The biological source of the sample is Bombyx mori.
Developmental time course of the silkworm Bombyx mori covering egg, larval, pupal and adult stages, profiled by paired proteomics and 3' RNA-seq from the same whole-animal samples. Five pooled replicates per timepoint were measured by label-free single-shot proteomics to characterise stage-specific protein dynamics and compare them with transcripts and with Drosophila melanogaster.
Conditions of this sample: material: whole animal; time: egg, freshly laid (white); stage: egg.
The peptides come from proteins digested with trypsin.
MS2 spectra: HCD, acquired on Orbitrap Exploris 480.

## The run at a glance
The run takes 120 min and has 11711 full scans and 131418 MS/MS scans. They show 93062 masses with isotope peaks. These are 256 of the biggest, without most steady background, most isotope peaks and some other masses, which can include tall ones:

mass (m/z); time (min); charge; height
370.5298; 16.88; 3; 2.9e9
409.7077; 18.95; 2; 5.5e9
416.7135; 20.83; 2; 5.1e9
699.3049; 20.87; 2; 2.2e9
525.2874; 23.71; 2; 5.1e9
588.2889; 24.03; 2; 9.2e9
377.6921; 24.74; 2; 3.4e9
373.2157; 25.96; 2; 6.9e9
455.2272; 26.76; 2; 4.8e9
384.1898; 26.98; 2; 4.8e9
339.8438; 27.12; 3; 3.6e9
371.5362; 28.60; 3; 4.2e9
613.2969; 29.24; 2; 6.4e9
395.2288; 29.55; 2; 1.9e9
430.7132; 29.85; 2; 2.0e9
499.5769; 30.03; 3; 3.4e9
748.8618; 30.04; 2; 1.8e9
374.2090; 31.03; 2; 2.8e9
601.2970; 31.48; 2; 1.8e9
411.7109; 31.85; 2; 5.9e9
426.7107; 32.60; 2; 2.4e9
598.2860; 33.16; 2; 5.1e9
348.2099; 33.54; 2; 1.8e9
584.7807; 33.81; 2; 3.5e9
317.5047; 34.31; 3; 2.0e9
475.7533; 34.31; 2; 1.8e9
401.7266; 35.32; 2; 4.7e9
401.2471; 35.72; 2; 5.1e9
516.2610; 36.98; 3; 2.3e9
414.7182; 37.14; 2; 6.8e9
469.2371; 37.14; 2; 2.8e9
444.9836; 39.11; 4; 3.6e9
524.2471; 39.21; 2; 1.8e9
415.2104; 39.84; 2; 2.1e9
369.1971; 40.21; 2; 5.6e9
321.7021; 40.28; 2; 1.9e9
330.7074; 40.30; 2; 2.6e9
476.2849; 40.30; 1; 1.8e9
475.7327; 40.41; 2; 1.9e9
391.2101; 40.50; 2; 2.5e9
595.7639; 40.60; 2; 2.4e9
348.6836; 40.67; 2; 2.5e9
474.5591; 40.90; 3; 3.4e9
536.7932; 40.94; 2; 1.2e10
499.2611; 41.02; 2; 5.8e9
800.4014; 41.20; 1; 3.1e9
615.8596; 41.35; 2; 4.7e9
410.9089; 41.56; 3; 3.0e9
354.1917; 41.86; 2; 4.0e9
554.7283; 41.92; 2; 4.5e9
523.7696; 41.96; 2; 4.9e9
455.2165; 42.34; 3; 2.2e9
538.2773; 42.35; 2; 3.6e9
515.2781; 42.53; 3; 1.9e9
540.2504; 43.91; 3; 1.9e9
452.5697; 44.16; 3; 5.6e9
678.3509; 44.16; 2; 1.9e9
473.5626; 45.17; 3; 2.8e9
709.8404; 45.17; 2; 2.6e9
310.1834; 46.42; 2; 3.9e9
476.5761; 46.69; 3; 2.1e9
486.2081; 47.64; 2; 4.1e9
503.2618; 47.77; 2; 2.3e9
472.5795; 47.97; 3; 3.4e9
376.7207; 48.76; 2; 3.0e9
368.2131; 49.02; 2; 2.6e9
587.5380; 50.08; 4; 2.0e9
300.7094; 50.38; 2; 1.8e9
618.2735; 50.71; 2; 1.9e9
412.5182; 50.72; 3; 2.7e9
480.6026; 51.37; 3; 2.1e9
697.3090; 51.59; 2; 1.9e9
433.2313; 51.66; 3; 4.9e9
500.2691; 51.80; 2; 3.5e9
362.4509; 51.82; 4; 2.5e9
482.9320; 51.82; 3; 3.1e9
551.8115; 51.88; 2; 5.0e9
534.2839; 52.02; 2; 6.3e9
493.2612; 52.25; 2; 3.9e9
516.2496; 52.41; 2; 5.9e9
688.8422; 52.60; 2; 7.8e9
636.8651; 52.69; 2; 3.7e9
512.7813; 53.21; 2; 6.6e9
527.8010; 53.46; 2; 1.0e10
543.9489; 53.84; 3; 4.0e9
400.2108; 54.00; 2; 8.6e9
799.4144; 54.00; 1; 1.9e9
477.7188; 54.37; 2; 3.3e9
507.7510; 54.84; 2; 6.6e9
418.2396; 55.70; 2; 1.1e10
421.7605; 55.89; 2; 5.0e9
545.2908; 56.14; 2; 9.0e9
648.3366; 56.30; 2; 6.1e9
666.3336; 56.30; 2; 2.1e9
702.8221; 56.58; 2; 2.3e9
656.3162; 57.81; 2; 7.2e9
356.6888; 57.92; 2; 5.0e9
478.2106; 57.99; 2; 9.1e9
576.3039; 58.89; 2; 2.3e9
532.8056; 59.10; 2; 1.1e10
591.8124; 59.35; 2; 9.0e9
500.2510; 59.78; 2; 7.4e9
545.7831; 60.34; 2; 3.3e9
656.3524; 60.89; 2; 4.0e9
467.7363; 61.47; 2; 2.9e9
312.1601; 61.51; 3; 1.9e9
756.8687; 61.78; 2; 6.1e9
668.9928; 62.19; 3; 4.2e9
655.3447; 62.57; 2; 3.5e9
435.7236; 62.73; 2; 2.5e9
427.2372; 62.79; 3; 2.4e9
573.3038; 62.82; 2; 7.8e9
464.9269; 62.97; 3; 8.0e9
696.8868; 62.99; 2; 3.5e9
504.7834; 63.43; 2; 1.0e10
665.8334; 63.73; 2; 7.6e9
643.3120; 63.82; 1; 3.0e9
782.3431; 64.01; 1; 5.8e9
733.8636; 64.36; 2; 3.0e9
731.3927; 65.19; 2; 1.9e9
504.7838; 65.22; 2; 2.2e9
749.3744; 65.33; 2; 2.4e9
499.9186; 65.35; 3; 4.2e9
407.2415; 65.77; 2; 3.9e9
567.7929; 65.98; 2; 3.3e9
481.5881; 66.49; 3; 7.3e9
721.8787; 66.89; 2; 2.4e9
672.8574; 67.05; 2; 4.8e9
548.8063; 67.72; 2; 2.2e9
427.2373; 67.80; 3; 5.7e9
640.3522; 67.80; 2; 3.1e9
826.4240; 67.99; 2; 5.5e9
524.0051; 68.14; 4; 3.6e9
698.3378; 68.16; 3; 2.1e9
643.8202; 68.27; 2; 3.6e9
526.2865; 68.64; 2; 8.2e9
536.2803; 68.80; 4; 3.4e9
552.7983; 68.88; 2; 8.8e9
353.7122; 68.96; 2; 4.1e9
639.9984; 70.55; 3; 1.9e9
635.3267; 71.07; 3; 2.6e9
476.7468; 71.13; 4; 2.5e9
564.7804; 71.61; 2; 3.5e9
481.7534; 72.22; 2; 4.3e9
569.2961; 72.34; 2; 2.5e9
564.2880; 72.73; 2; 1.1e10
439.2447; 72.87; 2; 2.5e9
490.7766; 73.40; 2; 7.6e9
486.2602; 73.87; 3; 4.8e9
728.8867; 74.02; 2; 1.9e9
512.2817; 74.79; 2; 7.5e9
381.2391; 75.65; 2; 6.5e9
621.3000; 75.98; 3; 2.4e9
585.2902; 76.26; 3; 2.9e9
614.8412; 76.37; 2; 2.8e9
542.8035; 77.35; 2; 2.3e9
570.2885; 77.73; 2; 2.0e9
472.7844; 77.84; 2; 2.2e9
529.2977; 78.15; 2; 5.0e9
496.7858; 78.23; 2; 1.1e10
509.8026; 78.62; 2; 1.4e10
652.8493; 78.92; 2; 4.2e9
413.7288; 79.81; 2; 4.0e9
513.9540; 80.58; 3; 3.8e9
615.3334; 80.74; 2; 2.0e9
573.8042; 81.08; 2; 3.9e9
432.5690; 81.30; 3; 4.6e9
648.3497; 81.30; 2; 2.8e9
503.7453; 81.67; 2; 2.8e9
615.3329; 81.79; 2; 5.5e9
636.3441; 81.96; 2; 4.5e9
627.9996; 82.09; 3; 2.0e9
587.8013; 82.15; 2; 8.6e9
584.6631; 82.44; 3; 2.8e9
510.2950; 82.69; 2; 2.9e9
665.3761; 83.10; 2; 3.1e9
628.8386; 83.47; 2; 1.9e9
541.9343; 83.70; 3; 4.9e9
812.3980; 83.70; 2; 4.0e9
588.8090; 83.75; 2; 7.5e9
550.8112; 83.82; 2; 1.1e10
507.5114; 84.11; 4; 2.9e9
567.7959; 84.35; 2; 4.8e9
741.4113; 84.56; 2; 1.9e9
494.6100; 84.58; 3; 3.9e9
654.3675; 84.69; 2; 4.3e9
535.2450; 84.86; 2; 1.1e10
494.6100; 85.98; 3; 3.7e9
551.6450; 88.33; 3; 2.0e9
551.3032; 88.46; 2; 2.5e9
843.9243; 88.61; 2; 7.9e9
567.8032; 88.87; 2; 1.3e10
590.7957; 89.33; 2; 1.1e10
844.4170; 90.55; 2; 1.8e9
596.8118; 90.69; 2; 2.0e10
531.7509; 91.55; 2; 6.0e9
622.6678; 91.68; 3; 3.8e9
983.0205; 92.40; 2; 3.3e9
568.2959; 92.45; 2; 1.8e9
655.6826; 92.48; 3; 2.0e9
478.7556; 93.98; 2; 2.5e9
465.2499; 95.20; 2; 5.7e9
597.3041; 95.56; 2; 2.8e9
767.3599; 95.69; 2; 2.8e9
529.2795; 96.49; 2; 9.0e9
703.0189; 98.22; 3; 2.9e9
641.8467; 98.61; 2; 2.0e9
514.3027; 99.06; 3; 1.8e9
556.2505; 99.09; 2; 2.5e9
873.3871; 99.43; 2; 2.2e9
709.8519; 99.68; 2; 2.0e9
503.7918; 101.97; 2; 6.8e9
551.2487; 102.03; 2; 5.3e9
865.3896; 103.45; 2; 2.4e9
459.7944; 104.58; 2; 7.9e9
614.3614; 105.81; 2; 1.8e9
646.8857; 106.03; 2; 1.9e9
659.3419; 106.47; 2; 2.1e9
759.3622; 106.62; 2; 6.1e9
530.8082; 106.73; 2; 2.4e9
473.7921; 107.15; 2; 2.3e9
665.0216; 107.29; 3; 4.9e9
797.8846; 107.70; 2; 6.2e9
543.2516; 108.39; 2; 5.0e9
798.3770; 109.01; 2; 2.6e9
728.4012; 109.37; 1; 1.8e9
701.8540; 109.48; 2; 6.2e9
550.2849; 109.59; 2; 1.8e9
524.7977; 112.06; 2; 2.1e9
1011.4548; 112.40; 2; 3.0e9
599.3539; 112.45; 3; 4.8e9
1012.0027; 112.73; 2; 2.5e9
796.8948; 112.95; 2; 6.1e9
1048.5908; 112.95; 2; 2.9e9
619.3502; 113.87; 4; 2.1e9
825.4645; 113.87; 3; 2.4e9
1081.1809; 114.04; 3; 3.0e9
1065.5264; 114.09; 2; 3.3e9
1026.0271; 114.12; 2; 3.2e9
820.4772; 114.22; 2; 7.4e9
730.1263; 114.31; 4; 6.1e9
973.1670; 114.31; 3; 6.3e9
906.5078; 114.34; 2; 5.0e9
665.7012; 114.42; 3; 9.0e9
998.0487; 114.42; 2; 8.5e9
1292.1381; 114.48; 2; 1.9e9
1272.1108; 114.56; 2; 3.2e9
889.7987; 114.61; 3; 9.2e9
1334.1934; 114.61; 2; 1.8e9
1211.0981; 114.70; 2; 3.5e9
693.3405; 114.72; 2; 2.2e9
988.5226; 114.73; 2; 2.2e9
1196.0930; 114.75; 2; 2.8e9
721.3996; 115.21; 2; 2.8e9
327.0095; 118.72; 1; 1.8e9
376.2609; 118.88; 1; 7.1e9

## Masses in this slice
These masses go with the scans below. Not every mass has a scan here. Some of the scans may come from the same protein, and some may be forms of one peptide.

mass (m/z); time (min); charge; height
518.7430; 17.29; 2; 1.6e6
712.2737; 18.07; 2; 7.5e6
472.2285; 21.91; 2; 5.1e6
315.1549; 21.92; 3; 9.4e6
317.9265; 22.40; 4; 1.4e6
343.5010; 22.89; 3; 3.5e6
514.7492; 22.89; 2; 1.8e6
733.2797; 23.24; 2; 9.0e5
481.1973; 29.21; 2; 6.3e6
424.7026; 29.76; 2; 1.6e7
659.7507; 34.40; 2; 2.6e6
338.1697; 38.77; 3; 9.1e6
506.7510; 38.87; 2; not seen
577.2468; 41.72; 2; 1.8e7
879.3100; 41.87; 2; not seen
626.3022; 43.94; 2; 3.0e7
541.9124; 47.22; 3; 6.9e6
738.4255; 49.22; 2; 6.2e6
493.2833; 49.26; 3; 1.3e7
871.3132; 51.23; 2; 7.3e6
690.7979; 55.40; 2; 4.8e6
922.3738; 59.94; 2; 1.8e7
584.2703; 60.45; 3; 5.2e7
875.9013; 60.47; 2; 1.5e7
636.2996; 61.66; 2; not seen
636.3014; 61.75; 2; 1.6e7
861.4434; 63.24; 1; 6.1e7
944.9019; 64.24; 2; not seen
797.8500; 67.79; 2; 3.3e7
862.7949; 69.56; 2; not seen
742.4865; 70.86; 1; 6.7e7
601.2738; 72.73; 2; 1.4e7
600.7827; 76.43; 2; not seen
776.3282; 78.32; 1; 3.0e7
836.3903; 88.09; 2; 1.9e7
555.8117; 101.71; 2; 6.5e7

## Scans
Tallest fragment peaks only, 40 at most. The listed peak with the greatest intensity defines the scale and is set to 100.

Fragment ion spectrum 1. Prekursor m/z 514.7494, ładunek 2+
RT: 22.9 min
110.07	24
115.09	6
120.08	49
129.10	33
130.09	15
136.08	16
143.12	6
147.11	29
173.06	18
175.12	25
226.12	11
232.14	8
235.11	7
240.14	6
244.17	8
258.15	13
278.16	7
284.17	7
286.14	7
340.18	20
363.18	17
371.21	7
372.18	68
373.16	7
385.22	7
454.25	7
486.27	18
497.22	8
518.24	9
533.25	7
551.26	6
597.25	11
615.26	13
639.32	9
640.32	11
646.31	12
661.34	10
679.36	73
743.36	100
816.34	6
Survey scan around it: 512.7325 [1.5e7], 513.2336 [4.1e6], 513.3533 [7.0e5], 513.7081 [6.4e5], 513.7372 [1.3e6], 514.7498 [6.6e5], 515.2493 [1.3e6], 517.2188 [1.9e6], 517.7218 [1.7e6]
Proposed peptide: DGLPQM(ox)SHK (prob. 0.99)
What each peak is: 743.36 y6 | 679.36 y6-CH4SO | 372.18 y6(2+) | 129.10 y1-H2O | 147.11 y1 | 110.07 immonium H | 340.18 y6-CH4SO(2+) | 173.06 b2 | 363.18 y6-H2O(2+) | 130.09 y1-NH3 | 258.15 a3 | 646.31 y5 | 597.25 internal PQM(ox)SH | 226.12 internal PQ | 518.24 y4 | 284.17 y2 | 373.16 internal PQM(ox) | 286.14 b3 | 371.21 y3 | 454.25 y4-CH4SO

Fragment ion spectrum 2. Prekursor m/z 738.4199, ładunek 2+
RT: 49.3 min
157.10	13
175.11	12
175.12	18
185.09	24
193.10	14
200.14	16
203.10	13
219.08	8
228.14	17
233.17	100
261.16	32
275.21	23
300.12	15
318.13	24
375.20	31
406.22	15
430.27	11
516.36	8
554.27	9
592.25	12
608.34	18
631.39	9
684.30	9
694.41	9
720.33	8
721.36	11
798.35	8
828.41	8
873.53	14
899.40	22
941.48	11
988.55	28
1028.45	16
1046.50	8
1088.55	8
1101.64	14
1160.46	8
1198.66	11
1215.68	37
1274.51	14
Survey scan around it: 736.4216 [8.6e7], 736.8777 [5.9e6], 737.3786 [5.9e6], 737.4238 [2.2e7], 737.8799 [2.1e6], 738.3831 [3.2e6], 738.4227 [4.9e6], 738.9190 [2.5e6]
Proposed peptide: FINLDNKDQIKK (prob. 0.99)
What each peak is: 233.17 a2 | 1215.68 y10 | 261.16 b2 | 375.20 b3 | 988.55 y8 | 275.21 y2 | 608.34 y10(2+) | 228.14 internal IN | 200.14 internal IN-CO | 1101.64 y9 | 873.53 y7 | 1198.66 y10-NH3 | 631.39 y5 | 516.36 y4 | 1088.55 b9

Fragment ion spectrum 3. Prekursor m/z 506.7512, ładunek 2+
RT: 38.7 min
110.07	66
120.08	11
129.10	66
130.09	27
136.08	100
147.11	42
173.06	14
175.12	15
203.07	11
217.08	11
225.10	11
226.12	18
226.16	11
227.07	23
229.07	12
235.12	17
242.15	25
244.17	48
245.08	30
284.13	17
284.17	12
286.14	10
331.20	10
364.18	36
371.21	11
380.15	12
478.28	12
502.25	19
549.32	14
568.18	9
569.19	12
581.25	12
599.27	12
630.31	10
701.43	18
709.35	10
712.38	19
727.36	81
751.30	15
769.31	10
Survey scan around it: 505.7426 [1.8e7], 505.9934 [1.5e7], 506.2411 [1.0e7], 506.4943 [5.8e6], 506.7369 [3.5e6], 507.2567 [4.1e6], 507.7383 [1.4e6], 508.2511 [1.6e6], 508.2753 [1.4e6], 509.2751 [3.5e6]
Against scan 1, the neutral mass is about 16.00 Da lighter. Shared peaks include scan 1's b2, b3, y1, y2 and y3. Moved by the same mass, divided by the ion's charge: scan 1's y4 to 502.25, y5 to 630.31, y6 to 727.36, y6(2+) to 364.18.
Proposed peptide: DGLPQMSHK (prob. 0.99)
What each peak is: 727.36 y6 | 110.07 immonium H | 129.10 y1-H2O | 147.11 y1 | 364.18 y6(2+) | 130.09 y1-NH3 | 502.25 y4 | 173.06 b2 | 284.17 y2 | 581.25 internal PQMSH | 371.21 y3 | 630.31 y5 | 286.14 b3 | 709.35 y6-H2O

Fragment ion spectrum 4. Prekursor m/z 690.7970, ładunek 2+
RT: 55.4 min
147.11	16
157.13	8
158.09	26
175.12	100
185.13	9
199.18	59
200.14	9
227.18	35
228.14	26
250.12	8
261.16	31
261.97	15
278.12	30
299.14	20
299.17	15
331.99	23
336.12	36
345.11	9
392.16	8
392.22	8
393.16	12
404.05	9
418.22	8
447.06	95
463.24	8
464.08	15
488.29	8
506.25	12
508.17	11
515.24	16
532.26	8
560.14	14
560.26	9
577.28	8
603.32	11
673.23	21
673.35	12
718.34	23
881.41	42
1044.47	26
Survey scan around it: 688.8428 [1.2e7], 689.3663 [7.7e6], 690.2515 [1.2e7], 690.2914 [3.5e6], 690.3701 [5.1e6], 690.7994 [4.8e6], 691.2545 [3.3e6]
Proposed peptide: DGYYYDDNINK with an M+1 precursor (prob. 0.99)
What each peak is: 881.41 y7 | 336.12 b3 | 261.16 y2 | 1044.47 y8 | 718.34 y6 | 147.11 y1 | 603.32 y5 | 508.17 internal YDDN | 345.11 internal DDN | 488.29 y4

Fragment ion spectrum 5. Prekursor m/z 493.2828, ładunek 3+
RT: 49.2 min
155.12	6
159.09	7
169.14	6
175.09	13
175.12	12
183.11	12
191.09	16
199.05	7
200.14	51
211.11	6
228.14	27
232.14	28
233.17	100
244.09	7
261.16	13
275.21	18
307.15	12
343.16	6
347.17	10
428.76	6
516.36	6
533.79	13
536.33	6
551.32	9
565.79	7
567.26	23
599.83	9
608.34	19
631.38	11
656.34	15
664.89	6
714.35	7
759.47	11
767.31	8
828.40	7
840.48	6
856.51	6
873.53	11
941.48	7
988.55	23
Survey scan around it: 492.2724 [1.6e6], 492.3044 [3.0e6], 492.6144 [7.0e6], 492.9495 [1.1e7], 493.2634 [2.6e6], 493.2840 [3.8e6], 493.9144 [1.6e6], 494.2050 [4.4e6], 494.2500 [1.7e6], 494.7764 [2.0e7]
Proposed peptide: FINLDNKDQIKK with an M+2 precursor (prob. 0.99)
What each peak is: 233.17 a2 | 200.14 internal IN-CO | 228.14 internal IN | 988.55 y8 | 608.34 y10(2+) | 275.21 y2 | 261.16 b2 | 631.38 y5 | 759.47 y6 | 873.53 y7 | 599.83 y10-NH3(2+) | 551.32 y9(2+) | 244.09 internal DQ | 664.89 y11(2+) | 516.36 y4 | 343.16 internal NLD | 428.76 y7-NH3(2+)

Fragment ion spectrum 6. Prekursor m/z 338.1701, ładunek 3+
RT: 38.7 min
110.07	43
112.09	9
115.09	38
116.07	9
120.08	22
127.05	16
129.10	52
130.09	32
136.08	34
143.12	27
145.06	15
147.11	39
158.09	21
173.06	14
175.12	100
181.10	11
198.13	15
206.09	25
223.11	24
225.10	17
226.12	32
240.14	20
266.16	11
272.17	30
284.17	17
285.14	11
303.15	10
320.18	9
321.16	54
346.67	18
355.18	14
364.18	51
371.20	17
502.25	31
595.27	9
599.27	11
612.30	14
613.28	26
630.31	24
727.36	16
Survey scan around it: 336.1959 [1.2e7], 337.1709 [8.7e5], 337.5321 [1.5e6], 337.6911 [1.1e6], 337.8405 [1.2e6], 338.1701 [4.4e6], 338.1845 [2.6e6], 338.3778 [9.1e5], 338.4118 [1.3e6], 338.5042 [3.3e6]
Same neutral mass as scan 3, at another charge and at about the same time. The peaks in common include that scan's b2, y1, y2, y4, y5, y6 and y6(2+).
Proposed peptide: DGLPQMSHK (prob. 0.99)
What each peak is: 129.10 y1-H2O | 364.18 y6(2+) | 110.07 immonium H | 147.11 y1 | 130.09 y1-NH3 | 502.25 y4 | 613.28 y5-NH3 | 630.31 y5 | 284.17 y2 | 727.36 y6 | 145.06 a2 | 612.30 y5-H2O | 173.06 b2 | 355.18 y6-H2O(2+) | 266.16 y2-H2O

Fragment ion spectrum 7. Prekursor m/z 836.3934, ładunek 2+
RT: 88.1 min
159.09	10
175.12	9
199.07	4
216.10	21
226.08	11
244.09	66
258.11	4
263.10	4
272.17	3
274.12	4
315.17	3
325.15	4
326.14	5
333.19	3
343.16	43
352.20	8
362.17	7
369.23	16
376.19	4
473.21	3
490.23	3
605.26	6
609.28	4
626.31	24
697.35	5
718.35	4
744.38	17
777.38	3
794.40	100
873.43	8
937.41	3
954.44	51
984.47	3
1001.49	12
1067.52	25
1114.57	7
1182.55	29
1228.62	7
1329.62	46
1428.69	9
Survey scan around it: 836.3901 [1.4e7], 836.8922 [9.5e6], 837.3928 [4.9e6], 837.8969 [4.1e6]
Proposed peptide: NEVFDLC(cam)PAPC(cam)PPR (prob. 0.99)
What each peak is: 794.40 y7 | 244.09 b2 | 954.44 y8 | 1329.62 y11 | 343.16 b3 | 1182.55 y10 | 1067.52 y9 | 626.31 y5 | 216.10 a2 | 369.23 y3 | 226.08 b2-H2O | 1428.69 y12 | 175.12 y1 | 352.20 y3-NH3 | 362.17 internal VFD | 605.26 b5 | 697.35 y6 | 326.14 b3-NH3 | 263.10 internal FD | 274.12 internal LC(cam) | 325.15 b3-H2O | 376.19 internal EVF | 718.35 b6 | 609.28 y5-NH3 | 473.21 b4-NH3 | 315.17 a3 | 937.41 y8-NH3 | 272.17 y2 | 490.23 b4 | 777.38 y7-NH3
Likely also present: AADWNLQEPQWTGR/2 at m/z 836.40, with 258.11 b3 | 333.19 y3 | 744.38 y6 | 873.43 y7 | 1001.49 y8 | 1114.57 y9 | 1228.62 y10

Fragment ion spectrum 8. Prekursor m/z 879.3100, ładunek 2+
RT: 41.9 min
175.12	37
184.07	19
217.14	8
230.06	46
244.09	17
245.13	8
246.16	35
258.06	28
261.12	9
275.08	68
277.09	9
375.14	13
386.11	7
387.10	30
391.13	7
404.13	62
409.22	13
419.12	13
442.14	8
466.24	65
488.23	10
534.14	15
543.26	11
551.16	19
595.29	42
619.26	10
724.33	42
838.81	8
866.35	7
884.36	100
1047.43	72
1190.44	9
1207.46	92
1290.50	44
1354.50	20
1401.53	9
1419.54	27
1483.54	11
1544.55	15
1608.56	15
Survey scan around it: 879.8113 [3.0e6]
Proposed peptide: C(cam)NEM(ox)C(cam)YC(cam)EEGYAR (prob. 0.99)
What each peak is: 884.36 y7 | 1207.46 y9 | 1047.43 y8 | 275.08 b2 | 466.24 y4 | 404.13 b3 | 1290.50 y10-CH4SO | 595.29 y5 | 724.33 y6 | 175.12 y1 | 246.16 y2 | 387.10 b3-NH3 | 258.06 b2-NH3 | 1419.54 y11-CH4SO | 1354.50 y10 | 551.16 b4 | 244.09 internal NE | 534.14 b4-NH3 | 409.22 y3 | 1483.54 y11 | 277.09 internal EM(ox) | 1190.44 y9-NH3 | 866.35 y7-H2O | 386.11 b3-H2O | 391.13 internal NEM(ox)

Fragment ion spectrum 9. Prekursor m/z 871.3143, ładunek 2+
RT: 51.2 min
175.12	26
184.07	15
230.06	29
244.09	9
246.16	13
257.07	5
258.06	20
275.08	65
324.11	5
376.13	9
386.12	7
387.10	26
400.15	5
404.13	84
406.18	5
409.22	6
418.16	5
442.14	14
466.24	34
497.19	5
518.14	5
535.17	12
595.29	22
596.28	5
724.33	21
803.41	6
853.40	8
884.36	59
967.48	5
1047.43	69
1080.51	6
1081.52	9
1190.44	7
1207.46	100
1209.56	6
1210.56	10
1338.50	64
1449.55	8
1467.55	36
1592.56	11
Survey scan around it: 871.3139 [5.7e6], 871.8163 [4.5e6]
Relative to scan 8, this peptide measures about 15.99 Da lighter. Shared peaks include that scan's y2, y3, y4, y5, y6, y7, y8 and y9. Shifted by that mass: scan 8's b4 to 535.17, y10 to 1338.50, y11 to 1467.55.
Proposed peptide: C(cam)NEMC(cam)YC(cam)EEGYAR (prob. 0.99)
What each peak is: 1207.46 y9 | 404.13 b3 | 1047.43 y8 | 275.08 b2 | 1338.50 y10 | 884.36 y7 | 1467.55 y11 | 466.24 y4 | 175.12 y1 | 387.10 b3-NH3 | 595.29 y5 | 724.33 y6 | 258.06 b2-NH3 | 246.16 y2 | 535.17 b4 | 376.13 a3 | 244.09 internal NE | 1449.55 y11-H2O | 386.12 b3-H2O | 1190.44 y9-NH3 | 409.22 y3 | 518.14 b4-NH3 | 324.11 internal C(cam)Y | 257.07 b2-H2O

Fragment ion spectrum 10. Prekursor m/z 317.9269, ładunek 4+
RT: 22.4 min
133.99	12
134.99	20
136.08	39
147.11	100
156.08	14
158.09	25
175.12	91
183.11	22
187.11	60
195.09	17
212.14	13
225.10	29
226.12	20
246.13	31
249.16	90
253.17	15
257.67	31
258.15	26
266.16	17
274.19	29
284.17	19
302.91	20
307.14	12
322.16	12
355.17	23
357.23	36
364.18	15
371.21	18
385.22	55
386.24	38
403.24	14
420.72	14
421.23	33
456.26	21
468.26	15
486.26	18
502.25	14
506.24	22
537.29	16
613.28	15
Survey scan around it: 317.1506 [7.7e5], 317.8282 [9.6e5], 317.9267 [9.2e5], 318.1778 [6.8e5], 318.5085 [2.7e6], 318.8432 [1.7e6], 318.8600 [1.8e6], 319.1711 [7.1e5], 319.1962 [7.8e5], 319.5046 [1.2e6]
Relative to scan 6, this peptide measures about 256.19 Da heavier. Recurring here: scan 6's y1, y2, y4 and y6(2+).
Proposed peptide: KKDGLPQMSHK (prob. 0.90)
What each peak is: 147.11 y1 | 355.17 y6-H2O(2+) | 284.17 y2 | 371.21 y3 | 266.16 y2-H2O | 613.28 y5-NH3 | 364.18 y6(2+) | 502.25 y4 | 420.72 y7(2+) | 307.14 y5-NH3(2+)

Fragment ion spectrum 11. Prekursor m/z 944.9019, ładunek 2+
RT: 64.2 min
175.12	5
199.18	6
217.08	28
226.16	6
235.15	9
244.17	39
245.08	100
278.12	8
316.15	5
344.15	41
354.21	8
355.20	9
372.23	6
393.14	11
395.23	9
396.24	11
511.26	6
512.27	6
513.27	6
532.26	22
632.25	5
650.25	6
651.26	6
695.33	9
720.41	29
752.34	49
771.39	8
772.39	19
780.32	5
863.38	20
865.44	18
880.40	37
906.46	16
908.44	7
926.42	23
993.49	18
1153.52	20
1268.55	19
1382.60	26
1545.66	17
Proposed peptide: DEVYNDC(cam)IQGYC(cam)QPK (prob. 0.99)
What each peak is: 245.08 b2 | 752.34 y6 | 344.15 b3 | 244.17 y2 | 880.40 y7 | 217.08 a2 | 1382.60 y11 | 532.26 y4 | 1153.52 y9 | 863.38 y7-NH3 | 1268.55 y10 | 993.49 y8 | 1545.66 y12 | 393.14 internal YND | 355.20 y3-NH3 | 695.33 y5 | 354.21 y3-H2O | 278.12 internal YN | 226.16 y2-H2O | 372.23 y3 | 316.15 a3

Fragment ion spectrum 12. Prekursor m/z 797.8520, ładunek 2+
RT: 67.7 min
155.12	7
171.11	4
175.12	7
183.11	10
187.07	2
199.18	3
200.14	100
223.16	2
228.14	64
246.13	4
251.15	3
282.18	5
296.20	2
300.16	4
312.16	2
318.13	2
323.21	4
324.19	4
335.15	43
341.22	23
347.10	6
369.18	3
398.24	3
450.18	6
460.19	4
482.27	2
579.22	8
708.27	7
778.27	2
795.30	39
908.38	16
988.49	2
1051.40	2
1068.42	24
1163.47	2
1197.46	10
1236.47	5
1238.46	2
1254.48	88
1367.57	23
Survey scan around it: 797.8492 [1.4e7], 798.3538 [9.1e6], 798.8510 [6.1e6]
Proposed peptide: NLIGEC(cam)ISEEDC(cam)R (prob. 0.99)
What each peak is: 200.14 a2 | 1254.48 y10 | 228.14 b2 | 335.15 y2 | 795.30 y6 | 1068.42 y8 | 1367.57 y11 | 341.22 b3 | 908.38 y7 | 1197.46 y9 | 579.22 y4 | 708.27 y5 | 175.12 y1 | 347.10 internal GEC(cam) | 450.18 y3 | 1236.47 y10-H2O | 300.16 internal IGE | 460.19 internal IGEC(cam) | 323.21 b3-H2O | 171.11 internal IG | 324.19 b3-NH3 | 398.24 b4 | 318.13 y2-NH3 | 778.27 y6-NH3 | 1051.40 y8-NH3 | 187.07 internal GE

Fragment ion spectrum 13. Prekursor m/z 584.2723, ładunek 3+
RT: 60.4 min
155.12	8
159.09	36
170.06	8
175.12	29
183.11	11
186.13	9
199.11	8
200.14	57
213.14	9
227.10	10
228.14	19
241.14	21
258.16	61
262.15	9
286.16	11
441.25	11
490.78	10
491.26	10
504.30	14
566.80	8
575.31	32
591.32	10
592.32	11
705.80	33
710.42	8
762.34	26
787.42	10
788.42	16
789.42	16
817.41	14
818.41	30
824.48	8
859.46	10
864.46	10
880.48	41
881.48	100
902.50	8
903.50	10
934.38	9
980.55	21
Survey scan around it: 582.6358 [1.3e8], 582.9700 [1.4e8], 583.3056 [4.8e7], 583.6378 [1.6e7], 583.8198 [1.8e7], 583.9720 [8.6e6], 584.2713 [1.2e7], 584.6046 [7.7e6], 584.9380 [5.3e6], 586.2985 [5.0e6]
Compared with scan 12, the neutral mass is about 156.11 Da heavier. Shared peaks include that scan's b2 and y1. Shifted by that mass: scan 12's y2 to 491.26 (y3 here).
Proposed peptide: NLIGEC(cam)ISEEDC(cam)RR (prob. 0.90)
What each peak is: 200.14 a2 | 705.80 y11(2+) | 175.12 y1 | 762.34 y12(2+) | 228.14 b2 | 491.26 y3 | 934.38 y7-NH3

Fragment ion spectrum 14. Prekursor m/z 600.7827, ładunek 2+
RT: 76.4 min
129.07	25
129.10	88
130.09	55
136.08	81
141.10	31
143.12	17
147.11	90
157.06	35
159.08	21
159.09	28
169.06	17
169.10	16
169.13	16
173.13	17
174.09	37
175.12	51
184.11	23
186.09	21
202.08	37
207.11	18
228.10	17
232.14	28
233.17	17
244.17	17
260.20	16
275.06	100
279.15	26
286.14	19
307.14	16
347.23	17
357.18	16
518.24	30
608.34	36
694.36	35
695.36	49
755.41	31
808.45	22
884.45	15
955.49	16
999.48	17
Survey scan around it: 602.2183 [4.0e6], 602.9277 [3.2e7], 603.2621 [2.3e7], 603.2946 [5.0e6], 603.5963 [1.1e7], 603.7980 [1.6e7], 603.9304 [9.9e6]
Proposed peptide: NSDEFFNSIK (prob. 0.99)
What each peak is: 147.11 y1 | 129.10 y1-H2O | 130.09 y1-NH3 | 202.08 b2 | 174.09 a2 | 608.34 y5 | 755.41 y6 | 347.23 y3 | 999.48 y8 | 260.20 y2 | 884.45 y7

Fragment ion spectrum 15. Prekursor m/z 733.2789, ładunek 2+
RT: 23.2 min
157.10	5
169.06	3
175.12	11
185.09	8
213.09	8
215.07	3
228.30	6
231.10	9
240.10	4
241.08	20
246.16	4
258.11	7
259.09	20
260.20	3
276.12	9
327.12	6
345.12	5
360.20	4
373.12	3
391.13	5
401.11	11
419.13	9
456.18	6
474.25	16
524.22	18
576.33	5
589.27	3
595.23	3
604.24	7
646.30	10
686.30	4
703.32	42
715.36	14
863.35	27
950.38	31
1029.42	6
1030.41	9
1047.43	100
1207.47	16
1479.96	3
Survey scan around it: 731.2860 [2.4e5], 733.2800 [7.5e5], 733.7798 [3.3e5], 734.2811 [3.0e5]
Proposed peptide: (ac)-TDC(cam)PSC(cam)GGDNNAR (prob. 0.80) or anything else (prob. 0.20)
What each peak is: 1047.43 y10 | 703.32 y7 | 950.38 y9 | 863.35 y8 | 241.08 b2-H2O | 259.09 b2 | 524.22 y10(2+) | 1207.47 y11 | 474.25 y4 | 401.11 b3-H2O | 175.12 y1 | 646.30 y6 | 419.13 b3 | 1030.41 y10-NH3 | 231.10 a2 | 185.09 internal PS | 604.24 y11(2+) | 1029.42 y10-H2O | 327.12 internal C(cam)PS-H2O | 345.12 internal C(cam)PS | 391.13 a3 | 157.10 internal PS-CO | 360.20 y3 | 686.30 y7-NH3 | 246.16 y2 | 589.27 y5 | 373.12 internal DC(cam)P | 595.23 y11-H2O(2+)

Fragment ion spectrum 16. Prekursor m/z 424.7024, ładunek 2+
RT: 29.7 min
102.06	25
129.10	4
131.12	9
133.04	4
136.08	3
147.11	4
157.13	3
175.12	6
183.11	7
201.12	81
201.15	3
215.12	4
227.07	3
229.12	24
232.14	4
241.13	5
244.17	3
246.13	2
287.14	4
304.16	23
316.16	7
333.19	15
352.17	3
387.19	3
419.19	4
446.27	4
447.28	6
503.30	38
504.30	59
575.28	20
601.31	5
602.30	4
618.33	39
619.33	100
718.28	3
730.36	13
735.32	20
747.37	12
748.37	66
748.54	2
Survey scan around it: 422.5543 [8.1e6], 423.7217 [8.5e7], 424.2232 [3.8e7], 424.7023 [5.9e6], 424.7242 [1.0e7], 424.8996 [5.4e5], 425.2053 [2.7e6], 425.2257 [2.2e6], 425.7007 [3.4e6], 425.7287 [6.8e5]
Proposed peptide: IC(cam)GVDER (prob. 0.90)
What each peak is: 102.06 immonium E | 304.16 y2 | 575.28 y5 | 735.32 y6 | 175.12 y1 | 133.04 immonium C(cam) | 419.19 y3 | 718.28 y6-NH3 | 246.13 a2

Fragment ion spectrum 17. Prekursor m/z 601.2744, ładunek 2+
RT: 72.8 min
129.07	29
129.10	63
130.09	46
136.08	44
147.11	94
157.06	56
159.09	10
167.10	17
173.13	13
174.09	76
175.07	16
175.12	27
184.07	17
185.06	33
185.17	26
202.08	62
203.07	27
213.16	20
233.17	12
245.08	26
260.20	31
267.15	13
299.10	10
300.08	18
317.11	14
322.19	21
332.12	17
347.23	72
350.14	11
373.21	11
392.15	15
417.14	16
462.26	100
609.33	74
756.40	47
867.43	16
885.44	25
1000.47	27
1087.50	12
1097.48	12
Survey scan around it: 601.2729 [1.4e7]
Relative to scan 14, this peptide measures about 0.98 Da heavier. Shared peaks include that scan's b2, y1, y2 and y3. Shifted by that mass: that scan's y5 to 609.33, y6 to 756.40, y7 to 885.44, y8 to 1000.47.
Proposed peptide: NSDEFFN(deam)SIK (prob. 0.99)
What each peak is: 462.26 y4 | 147.11 y1 | 174.09 a2 | 609.33 y5 | 347.23 y3 | 129.10 y1-H2O | 202.08 b2 | 756.40 y6 | 130.09 y1-NH3 | 185.06 b2-NH3 | 260.20 y2 | 1000.47 y8 | 203.07 internal SD | 245.08 internal DE | 885.44 y7 | 300.08 b3-NH3 | 184.07 b2-H2O | 175.07 internal SD-CO | 867.43 y7-H2O | 392.15 internal DEF | 317.11 b3 | 1087.50 y9 | 350.14 internal FN(deam)S | 299.10 b3-H2O

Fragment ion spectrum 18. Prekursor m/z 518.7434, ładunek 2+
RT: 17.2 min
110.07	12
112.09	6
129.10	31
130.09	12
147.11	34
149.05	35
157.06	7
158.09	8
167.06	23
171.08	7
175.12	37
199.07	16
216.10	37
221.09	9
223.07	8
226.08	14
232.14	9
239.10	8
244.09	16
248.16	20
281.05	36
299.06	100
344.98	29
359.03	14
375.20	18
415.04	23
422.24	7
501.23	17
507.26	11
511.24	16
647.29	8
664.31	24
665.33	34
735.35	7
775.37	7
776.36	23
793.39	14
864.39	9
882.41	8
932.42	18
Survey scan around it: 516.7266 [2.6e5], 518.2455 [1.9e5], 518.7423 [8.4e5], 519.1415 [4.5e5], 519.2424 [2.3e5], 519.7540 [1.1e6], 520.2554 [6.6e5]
Proposed peptide: NEQGTC(cam)VTK (prob. 0.99)
What each peak is: 216.10 a2 | 147.11 y1 | 665.33 y6 | 129.10 y1-H2O | 776.36 y7-NH3 | 248.16 y2 | 244.09 b2 | 226.08 b2-H2O | 793.39 y7 | 130.09 y1-NH3 | 507.26 y4

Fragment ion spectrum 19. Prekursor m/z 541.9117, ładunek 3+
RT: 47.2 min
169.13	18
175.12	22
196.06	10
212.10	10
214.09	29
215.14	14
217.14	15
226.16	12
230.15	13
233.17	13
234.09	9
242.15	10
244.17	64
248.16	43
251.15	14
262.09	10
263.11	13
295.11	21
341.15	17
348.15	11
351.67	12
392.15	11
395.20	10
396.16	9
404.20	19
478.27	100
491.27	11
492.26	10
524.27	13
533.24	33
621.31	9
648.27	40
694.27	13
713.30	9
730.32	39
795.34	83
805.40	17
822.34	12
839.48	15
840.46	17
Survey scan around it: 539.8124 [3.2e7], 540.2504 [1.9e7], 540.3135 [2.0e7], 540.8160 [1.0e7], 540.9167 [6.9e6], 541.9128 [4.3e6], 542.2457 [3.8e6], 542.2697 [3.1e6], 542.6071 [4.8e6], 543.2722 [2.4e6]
Proposed peptide: C(cam)TKPNEVFDEC(cam)PK (prob. 0.99)
What each peak is: 795.34 y6 | 244.17 y2 | 648.27 y5 | 730.32 b6 | 533.24 y4 | 404.20 y3 | 341.15 internal PNE | 226.16 y2-H2O | 392.15 internal FDE | 262.09 b2 | 234.09 a2 | 713.30 b6-NH3

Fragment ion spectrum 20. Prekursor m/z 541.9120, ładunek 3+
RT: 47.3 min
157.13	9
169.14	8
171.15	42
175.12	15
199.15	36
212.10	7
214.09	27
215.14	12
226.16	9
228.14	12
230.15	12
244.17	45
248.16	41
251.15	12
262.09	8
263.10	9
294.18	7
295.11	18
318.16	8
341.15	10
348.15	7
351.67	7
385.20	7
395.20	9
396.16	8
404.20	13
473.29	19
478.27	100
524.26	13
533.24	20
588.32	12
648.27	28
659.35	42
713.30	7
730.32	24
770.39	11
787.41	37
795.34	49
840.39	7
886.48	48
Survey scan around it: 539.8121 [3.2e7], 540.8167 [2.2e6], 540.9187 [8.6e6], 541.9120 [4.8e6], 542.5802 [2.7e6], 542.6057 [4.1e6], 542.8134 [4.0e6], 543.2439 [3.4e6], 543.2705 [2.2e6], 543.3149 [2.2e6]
Same precursor as scan 19 and at about the same time. The peaks in common include scan 19's b2, b6, y2, y3, y4, y5 and y6.
Proposed peptide: C(cam)TKPNEVFDEC(cam)PK (prob. 0.99)
What each peak is: 795.34 y6 | 244.17 y2 | 648.27 y5 | 730.32 b6 | 533.24 y4 | 404.20 y3 | 341.15 internal PNE | 226.16 y2-H2O | 262.09 b2
Likely also present: VVVQADGQIR/2 at m/z 542.81, with 175.12 y1 | 199.15 b2 | 473.29 y4 | 588.32 y5 | 659.35 y6 | 787.41 y7 | 886.48 y8

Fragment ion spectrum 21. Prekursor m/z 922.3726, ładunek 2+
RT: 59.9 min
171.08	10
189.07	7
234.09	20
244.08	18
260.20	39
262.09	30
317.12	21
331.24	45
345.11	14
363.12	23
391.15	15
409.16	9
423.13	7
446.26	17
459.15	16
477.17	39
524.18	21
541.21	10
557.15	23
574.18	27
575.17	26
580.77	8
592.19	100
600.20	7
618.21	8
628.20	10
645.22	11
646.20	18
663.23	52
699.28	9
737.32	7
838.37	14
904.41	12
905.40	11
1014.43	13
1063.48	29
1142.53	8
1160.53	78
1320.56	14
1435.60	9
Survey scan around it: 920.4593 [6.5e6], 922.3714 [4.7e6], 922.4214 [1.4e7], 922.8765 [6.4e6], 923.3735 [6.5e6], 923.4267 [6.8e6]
Proposed peptide: C(cam)TFDC(cam)PPQTC(cam)DSLDK (prob. 0.98)
What each peak is: 1160.53 y10 | 262.09 b2 | 1063.48 y9 | 524.18 b4 | 234.09 a2 | 244.08 b2-H2O | 391.15 b3-H2O | 1320.56 y11 | 838.37 y7 | 699.28 internal PPQTC(cam)D | 409.16 b3 | 1435.60 y12 | 580.77 y10(2+) | 1142.53 y10-H2O | 423.13 internal FDC(cam) | 737.32 y6

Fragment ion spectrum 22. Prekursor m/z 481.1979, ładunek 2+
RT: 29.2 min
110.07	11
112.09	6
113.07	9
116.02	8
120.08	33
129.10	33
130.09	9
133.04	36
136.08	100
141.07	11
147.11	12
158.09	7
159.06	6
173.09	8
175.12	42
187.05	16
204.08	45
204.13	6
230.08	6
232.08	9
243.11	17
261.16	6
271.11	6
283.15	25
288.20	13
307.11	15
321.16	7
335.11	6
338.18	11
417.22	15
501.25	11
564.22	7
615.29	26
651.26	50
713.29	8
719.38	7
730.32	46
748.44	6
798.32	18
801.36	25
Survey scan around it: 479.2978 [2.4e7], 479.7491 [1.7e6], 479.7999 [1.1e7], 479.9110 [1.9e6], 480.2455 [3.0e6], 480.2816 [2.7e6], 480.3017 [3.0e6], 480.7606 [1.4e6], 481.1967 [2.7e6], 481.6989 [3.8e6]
Proposed peptide: C(cam)ADNYYR (prob. 0.99)
What each peak is: 136.08 immonium Y | 730.32 y5 | 204.08 a2 | 175.12 y1 | 133.04 a1 | 615.29 y4 | 801.36 y6 | 338.18 y2 | 501.25 y3 | 232.08 b2 | 713.29 y5-NH3 | 321.16 y2-NH3 | 158.09 y1-NH3 | 230.08 internal DN | 112.09 immonium R-NH3

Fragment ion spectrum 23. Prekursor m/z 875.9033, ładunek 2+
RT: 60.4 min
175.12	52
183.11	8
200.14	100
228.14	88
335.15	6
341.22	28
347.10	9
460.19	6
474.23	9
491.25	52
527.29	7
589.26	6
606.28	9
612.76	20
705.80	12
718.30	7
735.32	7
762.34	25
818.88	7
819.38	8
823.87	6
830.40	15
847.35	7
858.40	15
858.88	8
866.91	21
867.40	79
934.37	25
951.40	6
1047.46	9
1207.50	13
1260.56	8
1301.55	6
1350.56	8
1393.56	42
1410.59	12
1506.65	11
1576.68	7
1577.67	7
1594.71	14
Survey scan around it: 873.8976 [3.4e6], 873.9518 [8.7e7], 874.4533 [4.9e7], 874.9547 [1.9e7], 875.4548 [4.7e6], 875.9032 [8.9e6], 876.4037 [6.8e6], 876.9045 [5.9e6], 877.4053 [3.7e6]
Same neutral mass as scan 13, in a different charge state and at about the same time. Shared peaks include scan 13's b2, y1, y3, y11(2+) and y12(2+).
Proposed peptide: NLIGEC(cam)ISEEDC(cam)RR (prob. 0.99)
What each peak is: 200.14 a2 | 228.14 b2 | 867.40 p-NH3(2+) | 175.12 y1 | 491.25 y3 | 1393.56 y11-NH3 | 341.22 b3 | 762.34 y12(2+) | 934.37 y7-NH3 | 612.76 y9(2+) | 1207.50 y9-NH3 | 1410.59 y11 | 705.80 y11(2+) | 1506.65 y12-NH3 | 606.28 y4 | 1047.46 y8-NH3 | 474.23 y3-NH3 | 347.10 internal GEC(cam) | 1260.56 b11 | 819.38 y13(2+) isotope | 847.35 y6-NH3 | 718.30 y5-NH3 | 735.32 y5 | 818.88 y13(2+) | 1576.68 b13 | 527.29 b5 | 589.26 y4-NH3 | 460.19 internal IGEC(cam) | 951.40 y7

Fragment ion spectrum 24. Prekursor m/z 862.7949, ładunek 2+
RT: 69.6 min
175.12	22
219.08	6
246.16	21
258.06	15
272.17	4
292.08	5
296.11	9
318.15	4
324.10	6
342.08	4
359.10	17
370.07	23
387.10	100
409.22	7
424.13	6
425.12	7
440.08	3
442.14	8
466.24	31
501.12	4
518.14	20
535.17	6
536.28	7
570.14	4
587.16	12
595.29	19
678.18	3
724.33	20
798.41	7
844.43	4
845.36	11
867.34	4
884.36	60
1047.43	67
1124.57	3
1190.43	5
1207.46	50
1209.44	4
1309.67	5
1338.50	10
Against scan 9, this peptide measures about 17.04 Da lighter. Recurring here: scan 9's y3, y4, y5, y6, y7, y8, y9 and y10. Moved by the same mass: that scan's b4 to 518.14.
Proposed peptide: C(cam)N(-nh3)EMC(cam)YC(cam)EEGYAR (prob. 0.75) or anything else (prob. 0.25)
What each peak is: 387.10 b3 | 1047.43 y8 | 884.36 y7 | 1207.46 y9 | 466.24 y4 | 370.07 b3-NH3 | 175.12 y1 | 246.16 y2 | 724.33 y6 | 518.14 b4 | 595.29 y5 | 359.10 a3 | 258.06 b2 | 1338.50 y10 | 296.11 internal C(cam)Y-CO | 409.22 y3 | 324.10 internal C(cam)Y | 292.08 internal MC(cam) | 1190.43 y9-NH3 | 867.34 y7-NH3 | 501.12 b4-NH3 | 678.18 b5

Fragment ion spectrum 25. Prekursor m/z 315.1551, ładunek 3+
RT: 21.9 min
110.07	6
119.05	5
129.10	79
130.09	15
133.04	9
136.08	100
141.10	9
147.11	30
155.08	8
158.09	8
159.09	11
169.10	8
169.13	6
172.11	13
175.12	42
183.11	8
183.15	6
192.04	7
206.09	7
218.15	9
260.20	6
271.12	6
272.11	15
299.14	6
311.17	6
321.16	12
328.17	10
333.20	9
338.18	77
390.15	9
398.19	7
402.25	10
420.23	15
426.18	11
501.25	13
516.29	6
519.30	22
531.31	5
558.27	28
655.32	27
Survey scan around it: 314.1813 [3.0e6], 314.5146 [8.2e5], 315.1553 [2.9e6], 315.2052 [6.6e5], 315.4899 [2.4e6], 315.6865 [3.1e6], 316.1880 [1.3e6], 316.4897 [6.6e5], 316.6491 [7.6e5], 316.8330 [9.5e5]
Proposed peptide: C(cam)KPGYYR (prob. 0.98)
What each peak is: 136.08 immonium Y | 338.18 y2 | 175.12 y1 | 558.27 y4 | 655.32 y5 | 272.11 b2-NH3 | 501.25 y3 | 321.16 y2-NH3 | 426.18 b4-NH3 | 328.17 y5(2+) | 133.04 a1 | 155.08 internal PG | 158.09 y1-NH3 | 271.12 b2-H2O

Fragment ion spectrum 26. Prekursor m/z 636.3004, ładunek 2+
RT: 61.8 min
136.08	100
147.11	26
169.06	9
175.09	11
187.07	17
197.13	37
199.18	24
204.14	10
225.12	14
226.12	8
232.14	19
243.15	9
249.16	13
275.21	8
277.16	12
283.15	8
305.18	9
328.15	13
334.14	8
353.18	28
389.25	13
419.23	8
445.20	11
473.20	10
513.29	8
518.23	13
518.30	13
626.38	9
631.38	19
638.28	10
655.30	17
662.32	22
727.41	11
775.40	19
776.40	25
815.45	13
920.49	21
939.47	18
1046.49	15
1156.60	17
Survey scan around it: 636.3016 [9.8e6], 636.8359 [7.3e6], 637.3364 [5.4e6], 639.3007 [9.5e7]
Proposed peptide: EGFYLNENTGK (prob. 0.99)
What each peak is: 136.08 immonium Y | 147.11 y1 | 662.32 y6 | 775.40 y7 | 187.07 b2 | 204.14 y2 | 305.18 y3 | 169.06 b2-H2O | 419.23 y4 | 334.14 b3

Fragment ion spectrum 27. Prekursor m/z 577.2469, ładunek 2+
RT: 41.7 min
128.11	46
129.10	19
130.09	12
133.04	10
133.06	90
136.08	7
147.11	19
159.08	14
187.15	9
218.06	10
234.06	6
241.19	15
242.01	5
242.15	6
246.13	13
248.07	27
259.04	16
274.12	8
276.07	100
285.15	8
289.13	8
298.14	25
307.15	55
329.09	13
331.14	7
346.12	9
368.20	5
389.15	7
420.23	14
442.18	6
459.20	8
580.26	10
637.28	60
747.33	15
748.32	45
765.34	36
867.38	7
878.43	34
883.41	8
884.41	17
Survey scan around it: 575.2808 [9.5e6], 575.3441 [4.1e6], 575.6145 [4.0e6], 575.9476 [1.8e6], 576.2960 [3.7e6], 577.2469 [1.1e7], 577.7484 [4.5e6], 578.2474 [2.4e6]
Proposed peptide: DC(cam)IQGC(cam)IC(cam)K (prob. 0.99)
What each peak is: 276.07 b2 | 637.28 y5 | 307.15 y2 | 748.32 y6-NH3 | 765.34 y6 | 878.43 y7 | 248.07 a2 | 147.11 y1 | 129.10 y1-H2O | 420.23 y3 | 246.13 internal C(cam)I-CO | 130.09 y1-NH3 | 580.26 y4 | 133.04 immonium C(cam) | 218.06 internal GC(cam) | 346.12 internal QGC(cam) | 459.20 internal C(cam)IQG | 274.12 internal C(cam)I | 289.13 y2-H2O | 331.14 internal GC(cam)I | 389.15 b3 | 242.15 internal IQ

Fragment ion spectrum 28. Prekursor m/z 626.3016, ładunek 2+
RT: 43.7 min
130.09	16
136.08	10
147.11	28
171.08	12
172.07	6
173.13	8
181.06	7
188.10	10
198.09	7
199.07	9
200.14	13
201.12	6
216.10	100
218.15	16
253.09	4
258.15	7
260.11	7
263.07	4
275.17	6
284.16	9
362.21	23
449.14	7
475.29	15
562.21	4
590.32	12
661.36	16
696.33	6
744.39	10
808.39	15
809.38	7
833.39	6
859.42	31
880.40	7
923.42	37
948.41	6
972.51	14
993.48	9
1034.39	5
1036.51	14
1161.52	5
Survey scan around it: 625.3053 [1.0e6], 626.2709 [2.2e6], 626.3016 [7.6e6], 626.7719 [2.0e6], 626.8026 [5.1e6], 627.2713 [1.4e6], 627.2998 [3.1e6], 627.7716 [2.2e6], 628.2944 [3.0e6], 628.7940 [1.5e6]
Proposed peptide: TNIDM(ox)ADLSQK (prob. 0.99)
What each peak is: 216.10 b2 | 923.42 y8 | 859.42 y8-CH4SO | 147.11 y1 | 362.21 y3 | 130.09 y1-NH3 | 661.36 y6 | 475.29 y4 | 808.39 y7 | 1036.51 y9 | 972.51 y9-CH4SO | 590.32 y5 | 188.10 a2 | 744.39 y7-CH4SO | 199.07 b2-NH3 | 173.13 internal LS-CO | 258.15 y2-NH3 | 449.14 internal DM(ox)AD | 198.09 b2-H2O | 201.12 internal LS | 275.17 y2 | 263.07 internal DM(ox)

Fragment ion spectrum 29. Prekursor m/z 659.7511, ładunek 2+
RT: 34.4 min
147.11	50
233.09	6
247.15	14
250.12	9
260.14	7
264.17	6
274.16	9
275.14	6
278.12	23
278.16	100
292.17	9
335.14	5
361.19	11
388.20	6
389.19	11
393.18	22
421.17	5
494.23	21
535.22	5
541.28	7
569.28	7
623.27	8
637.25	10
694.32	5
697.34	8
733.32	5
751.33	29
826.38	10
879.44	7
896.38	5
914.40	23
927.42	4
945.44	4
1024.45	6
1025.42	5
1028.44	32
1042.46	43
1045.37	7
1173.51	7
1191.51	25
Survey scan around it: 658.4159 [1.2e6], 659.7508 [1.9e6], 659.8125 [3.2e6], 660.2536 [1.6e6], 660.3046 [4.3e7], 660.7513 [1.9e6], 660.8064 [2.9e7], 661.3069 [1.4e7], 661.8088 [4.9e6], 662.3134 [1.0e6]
Proposed peptide: IC(cam)YDNAC(cam)DC(cam)K (prob. 0.40) or anything else (prob. 0.60)
What each peak is: 147.11 y1 | 1045.37 y8

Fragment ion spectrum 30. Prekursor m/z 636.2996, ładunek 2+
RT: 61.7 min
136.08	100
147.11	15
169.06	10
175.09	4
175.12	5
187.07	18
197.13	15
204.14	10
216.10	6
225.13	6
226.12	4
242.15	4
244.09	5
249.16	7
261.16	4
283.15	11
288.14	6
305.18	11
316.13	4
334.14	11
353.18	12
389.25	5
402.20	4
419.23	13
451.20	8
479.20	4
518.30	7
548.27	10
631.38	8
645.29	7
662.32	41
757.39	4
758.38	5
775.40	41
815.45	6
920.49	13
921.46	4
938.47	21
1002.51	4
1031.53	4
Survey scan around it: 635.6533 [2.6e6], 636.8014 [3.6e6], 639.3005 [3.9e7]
The same precursor as scan 26 and at about the same time. The peaks in common include scan 26's b2, b3, y1, y2, y3, y4, y6 and y7.
Proposed peptide: EGFYLNENTGK (prob. 0.99)
What each peak is: 136.08 immonium Y | 662.32 y6 | 775.40 y7 | 938.47 y8 | 187.07 b2 | 147.11 y1 | 419.23 y4 | 305.18 y3 | 334.14 b3 | 204.14 y2 | 169.06 b2-H2O | 548.27 y5 | 645.29 y6-NH3 | 216.10 internal NT | 758.38 y7-NH3 | 244.09 internal NE | 316.13 b3-H2O | 757.39 y7-H2O | 402.20 y4-NH3 | 479.20 b4-H2O

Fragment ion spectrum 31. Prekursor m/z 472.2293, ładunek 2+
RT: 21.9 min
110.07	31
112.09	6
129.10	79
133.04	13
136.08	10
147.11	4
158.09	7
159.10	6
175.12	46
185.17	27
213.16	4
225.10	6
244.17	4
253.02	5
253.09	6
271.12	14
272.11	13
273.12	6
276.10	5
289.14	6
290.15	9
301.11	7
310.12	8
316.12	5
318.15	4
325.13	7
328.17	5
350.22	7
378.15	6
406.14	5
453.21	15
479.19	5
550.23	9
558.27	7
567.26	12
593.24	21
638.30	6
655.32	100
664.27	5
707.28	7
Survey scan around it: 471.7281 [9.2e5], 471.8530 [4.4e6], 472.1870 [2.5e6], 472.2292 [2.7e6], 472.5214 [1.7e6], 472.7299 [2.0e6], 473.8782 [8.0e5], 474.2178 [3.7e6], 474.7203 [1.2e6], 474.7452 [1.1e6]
The same neutral mass as scan 25, in a different charge state and at about the same time. The peaks in common include scan 25's y1, y4, y5 and y5(2+).
Proposed peptide: C(cam)KPGYYR (prob. 0.75) or anything else (prob. 0.25)
What each peak is: 655.32 y5 | 175.12 y1 | 271.12 b2-H2O | 133.04 a1 | 272.11 b2-NH3 | 136.08 immonium Y | 558.27 y4 | 158.09 y1-NH3 | 112.09 immonium R-NH3 | 638.30 y5-NH3 | 289.14 b2 | 328.17 y5(2+) | 318.15 internal PGY

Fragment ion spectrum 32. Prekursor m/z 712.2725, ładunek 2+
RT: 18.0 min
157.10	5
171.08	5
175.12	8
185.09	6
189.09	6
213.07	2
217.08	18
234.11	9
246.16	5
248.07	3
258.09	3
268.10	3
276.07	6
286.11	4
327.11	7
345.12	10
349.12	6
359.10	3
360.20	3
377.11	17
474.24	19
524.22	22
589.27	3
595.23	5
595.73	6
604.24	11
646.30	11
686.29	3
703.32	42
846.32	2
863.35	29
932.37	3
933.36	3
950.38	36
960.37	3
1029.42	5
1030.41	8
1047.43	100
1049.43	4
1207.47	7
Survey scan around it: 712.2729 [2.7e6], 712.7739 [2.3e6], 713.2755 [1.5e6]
Proposed peptide: TDC(cam)PSC(cam)GGDNNAR (prob. 0.99)
What each peak is: 1047.43 y10 | 703.32 y7 | 950.38 y9 | 863.35 y8 | 524.22 y10(2+) | 474.24 y4 | 217.08 b2 | 377.11 b3 | 604.24 y11(2+) | 646.30 y6 | 345.12 internal C(cam)PS | 1030.41 y10-NH3 | 175.12 y1 | 1207.47 y11 | 327.11 internal C(cam)PS-H2O | 189.09 a2 | 185.09 internal PS | 349.12 a3 | 276.07 internal DC(cam) | 595.73 y11-NH3(2+) | 595.23 y11-H2O(2+) | 157.10 internal PS-CO | 1029.42 y10-H2O | 246.16 y2 | 589.27 y5 | 359.10 b3-H2O | 932.37 y9-H2O | 258.09 internal C(cam)P | 248.07 internal SC(cam) | 360.20 y3 | 686.29 y7-NH3 | 933.36 y9-NH3 | 846.32 y8-NH3

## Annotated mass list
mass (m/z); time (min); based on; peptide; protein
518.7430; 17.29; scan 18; NEQGTC(cam)VTK; Zonadhesin-like (A0A8R2R4Q9)
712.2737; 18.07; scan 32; TDC(cam)PSC(cam)GGDNNAR; Zonadhesin-like (A0A8R2R4Q9)
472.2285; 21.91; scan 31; C(cam)KPGYYR (uncertain); Zonadhesin-like (A0A8R2R4Q9), if the peptide is right
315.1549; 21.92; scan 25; C(cam)KPGYYR; Zonadhesin-like (A0A8R2R4Q9)
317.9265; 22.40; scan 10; KKDGLPQMSHK; a variant or close relative of Zonadhesin-like (A0A8R2R4Q9)
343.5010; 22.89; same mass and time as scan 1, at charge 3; DGLPQM(ox)SHK; a variant or close relative of Zonadhesin-like (A0A8R2R4Q9)
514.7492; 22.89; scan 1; DGLPQM(ox)SHK; a variant or close relative of Zonadhesin-like (A0A8R2R4Q9)
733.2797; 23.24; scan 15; (ac)-TDC(cam)PSC(cam)GGDNNAR (uncertain); Zonadhesin-like (A0A8R2R4Q9), if the peptide is right
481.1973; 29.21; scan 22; C(cam)ADNYYR; Zonadhesin-like (A0A8R2R4Q9)
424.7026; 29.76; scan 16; IC(cam)GVDER; Zonadhesin-like (A0A8R2R4Q9)
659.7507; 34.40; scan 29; IC(cam)YDNAC(cam)DC(cam)K (only a guess); Zonadhesin-like (A0A8R2R4Q9), if the peptide is right
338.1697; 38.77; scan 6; DGLPQMSHK; a variant or close relative of Zonadhesin-like (A0A8R2R4Q9)
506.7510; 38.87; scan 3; DGLPQMSHK; a variant or close relative of Zonadhesin-like (A0A8R2R4Q9)
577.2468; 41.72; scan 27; DC(cam)IQGC(cam)IC(cam)K; Zonadhesin-like (A0A8R2R4Q9)
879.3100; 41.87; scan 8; C(cam)NEM(ox)C(cam)YC(cam)EEGYAR; Zonadhesin-like (A0A8R2R4Q9)
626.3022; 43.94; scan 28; TNIDM(ox)ADLSQK; a variant or close relative of Zonadhesin-like (A0A8R2R4Q9)
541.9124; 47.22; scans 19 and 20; C(cam)TKPNEVFDEC(cam)PK; Zonadhesin-like (A0A8R2R4Q9)
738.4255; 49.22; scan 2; FINLDNKDQIKK; a variant or close relative of Zonadhesin-like (A0A8R2R4Q9)
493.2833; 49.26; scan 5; FINLDNKDQIKK with an M+2 precursor; a variant or close relative of Zonadhesin-like (A0A8R2R4Q9)
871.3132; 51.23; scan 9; C(cam)NEMC(cam)YC(cam)EEGYAR; Zonadhesin-like (A0A8R2R4Q9)
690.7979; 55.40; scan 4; DGYYYDDNINK with an M+1 precursor; Zonadhesin-like (A0A8R2R4Q9)
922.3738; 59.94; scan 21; C(cam)TFDC(cam)PPQTC(cam)DSLDK; Zonadhesin-like (A0A8R2R4Q9)
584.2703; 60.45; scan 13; NLIGEC(cam)ISEEDC(cam)RR; Zonadhesin-like (A0A8R2R4Q9)
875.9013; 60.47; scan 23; NLIGEC(cam)ISEEDC(cam)RR; Zonadhesin-like (A0A8R2R4Q9)
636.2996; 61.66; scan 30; EGFYLNENTGK; Zonadhesin-like (A0A8R2R4Q9)
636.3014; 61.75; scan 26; EGFYLNENTGK; Zonadhesin-like (A0A8R2R4Q9)
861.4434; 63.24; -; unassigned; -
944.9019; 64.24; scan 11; DEVYNDC(cam)IQGYC(cam)QPK; Zonadhesin-like (A0A8R2R4Q9)
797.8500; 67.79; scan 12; NLIGEC(cam)ISEEDC(cam)R; Zonadhesin-like (A0A8R2R4Q9)
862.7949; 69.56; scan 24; C(cam)N(-nh3)EMC(cam)YC(cam)EEGYAR (uncertain); Zonadhesin-like (A0A8R2R4Q9), if the peptide is right
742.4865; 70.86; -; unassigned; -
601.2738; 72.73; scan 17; NSDEFFN(deam)SIK; a variant or close relative of Zonadhesin-like (A0A8R2R4Q9)
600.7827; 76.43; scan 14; NSDEFFNSIK; a variant or close relative of Zonadhesin-like (A0A8R2R4Q9)
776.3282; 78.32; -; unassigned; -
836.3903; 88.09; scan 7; NEVFDLC(cam)PAPC(cam)PPR; Zonadhesin-like (A0A8R2R4Q9)
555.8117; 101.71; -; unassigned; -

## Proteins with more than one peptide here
- Scans 1, 2, 3, 4, 5, 6, 7, 8, 9, 10, 11, 12, 13, 14, 16, 17, 18, 19, 20, 21, 22, 23, 25, 26, 27, 28, 30 and 32: 20 peptides of Zonadhesin-like (A0A8R2R4Q9) or of its close relatives. Scans 15, 24, 29 and 31 may belong here too.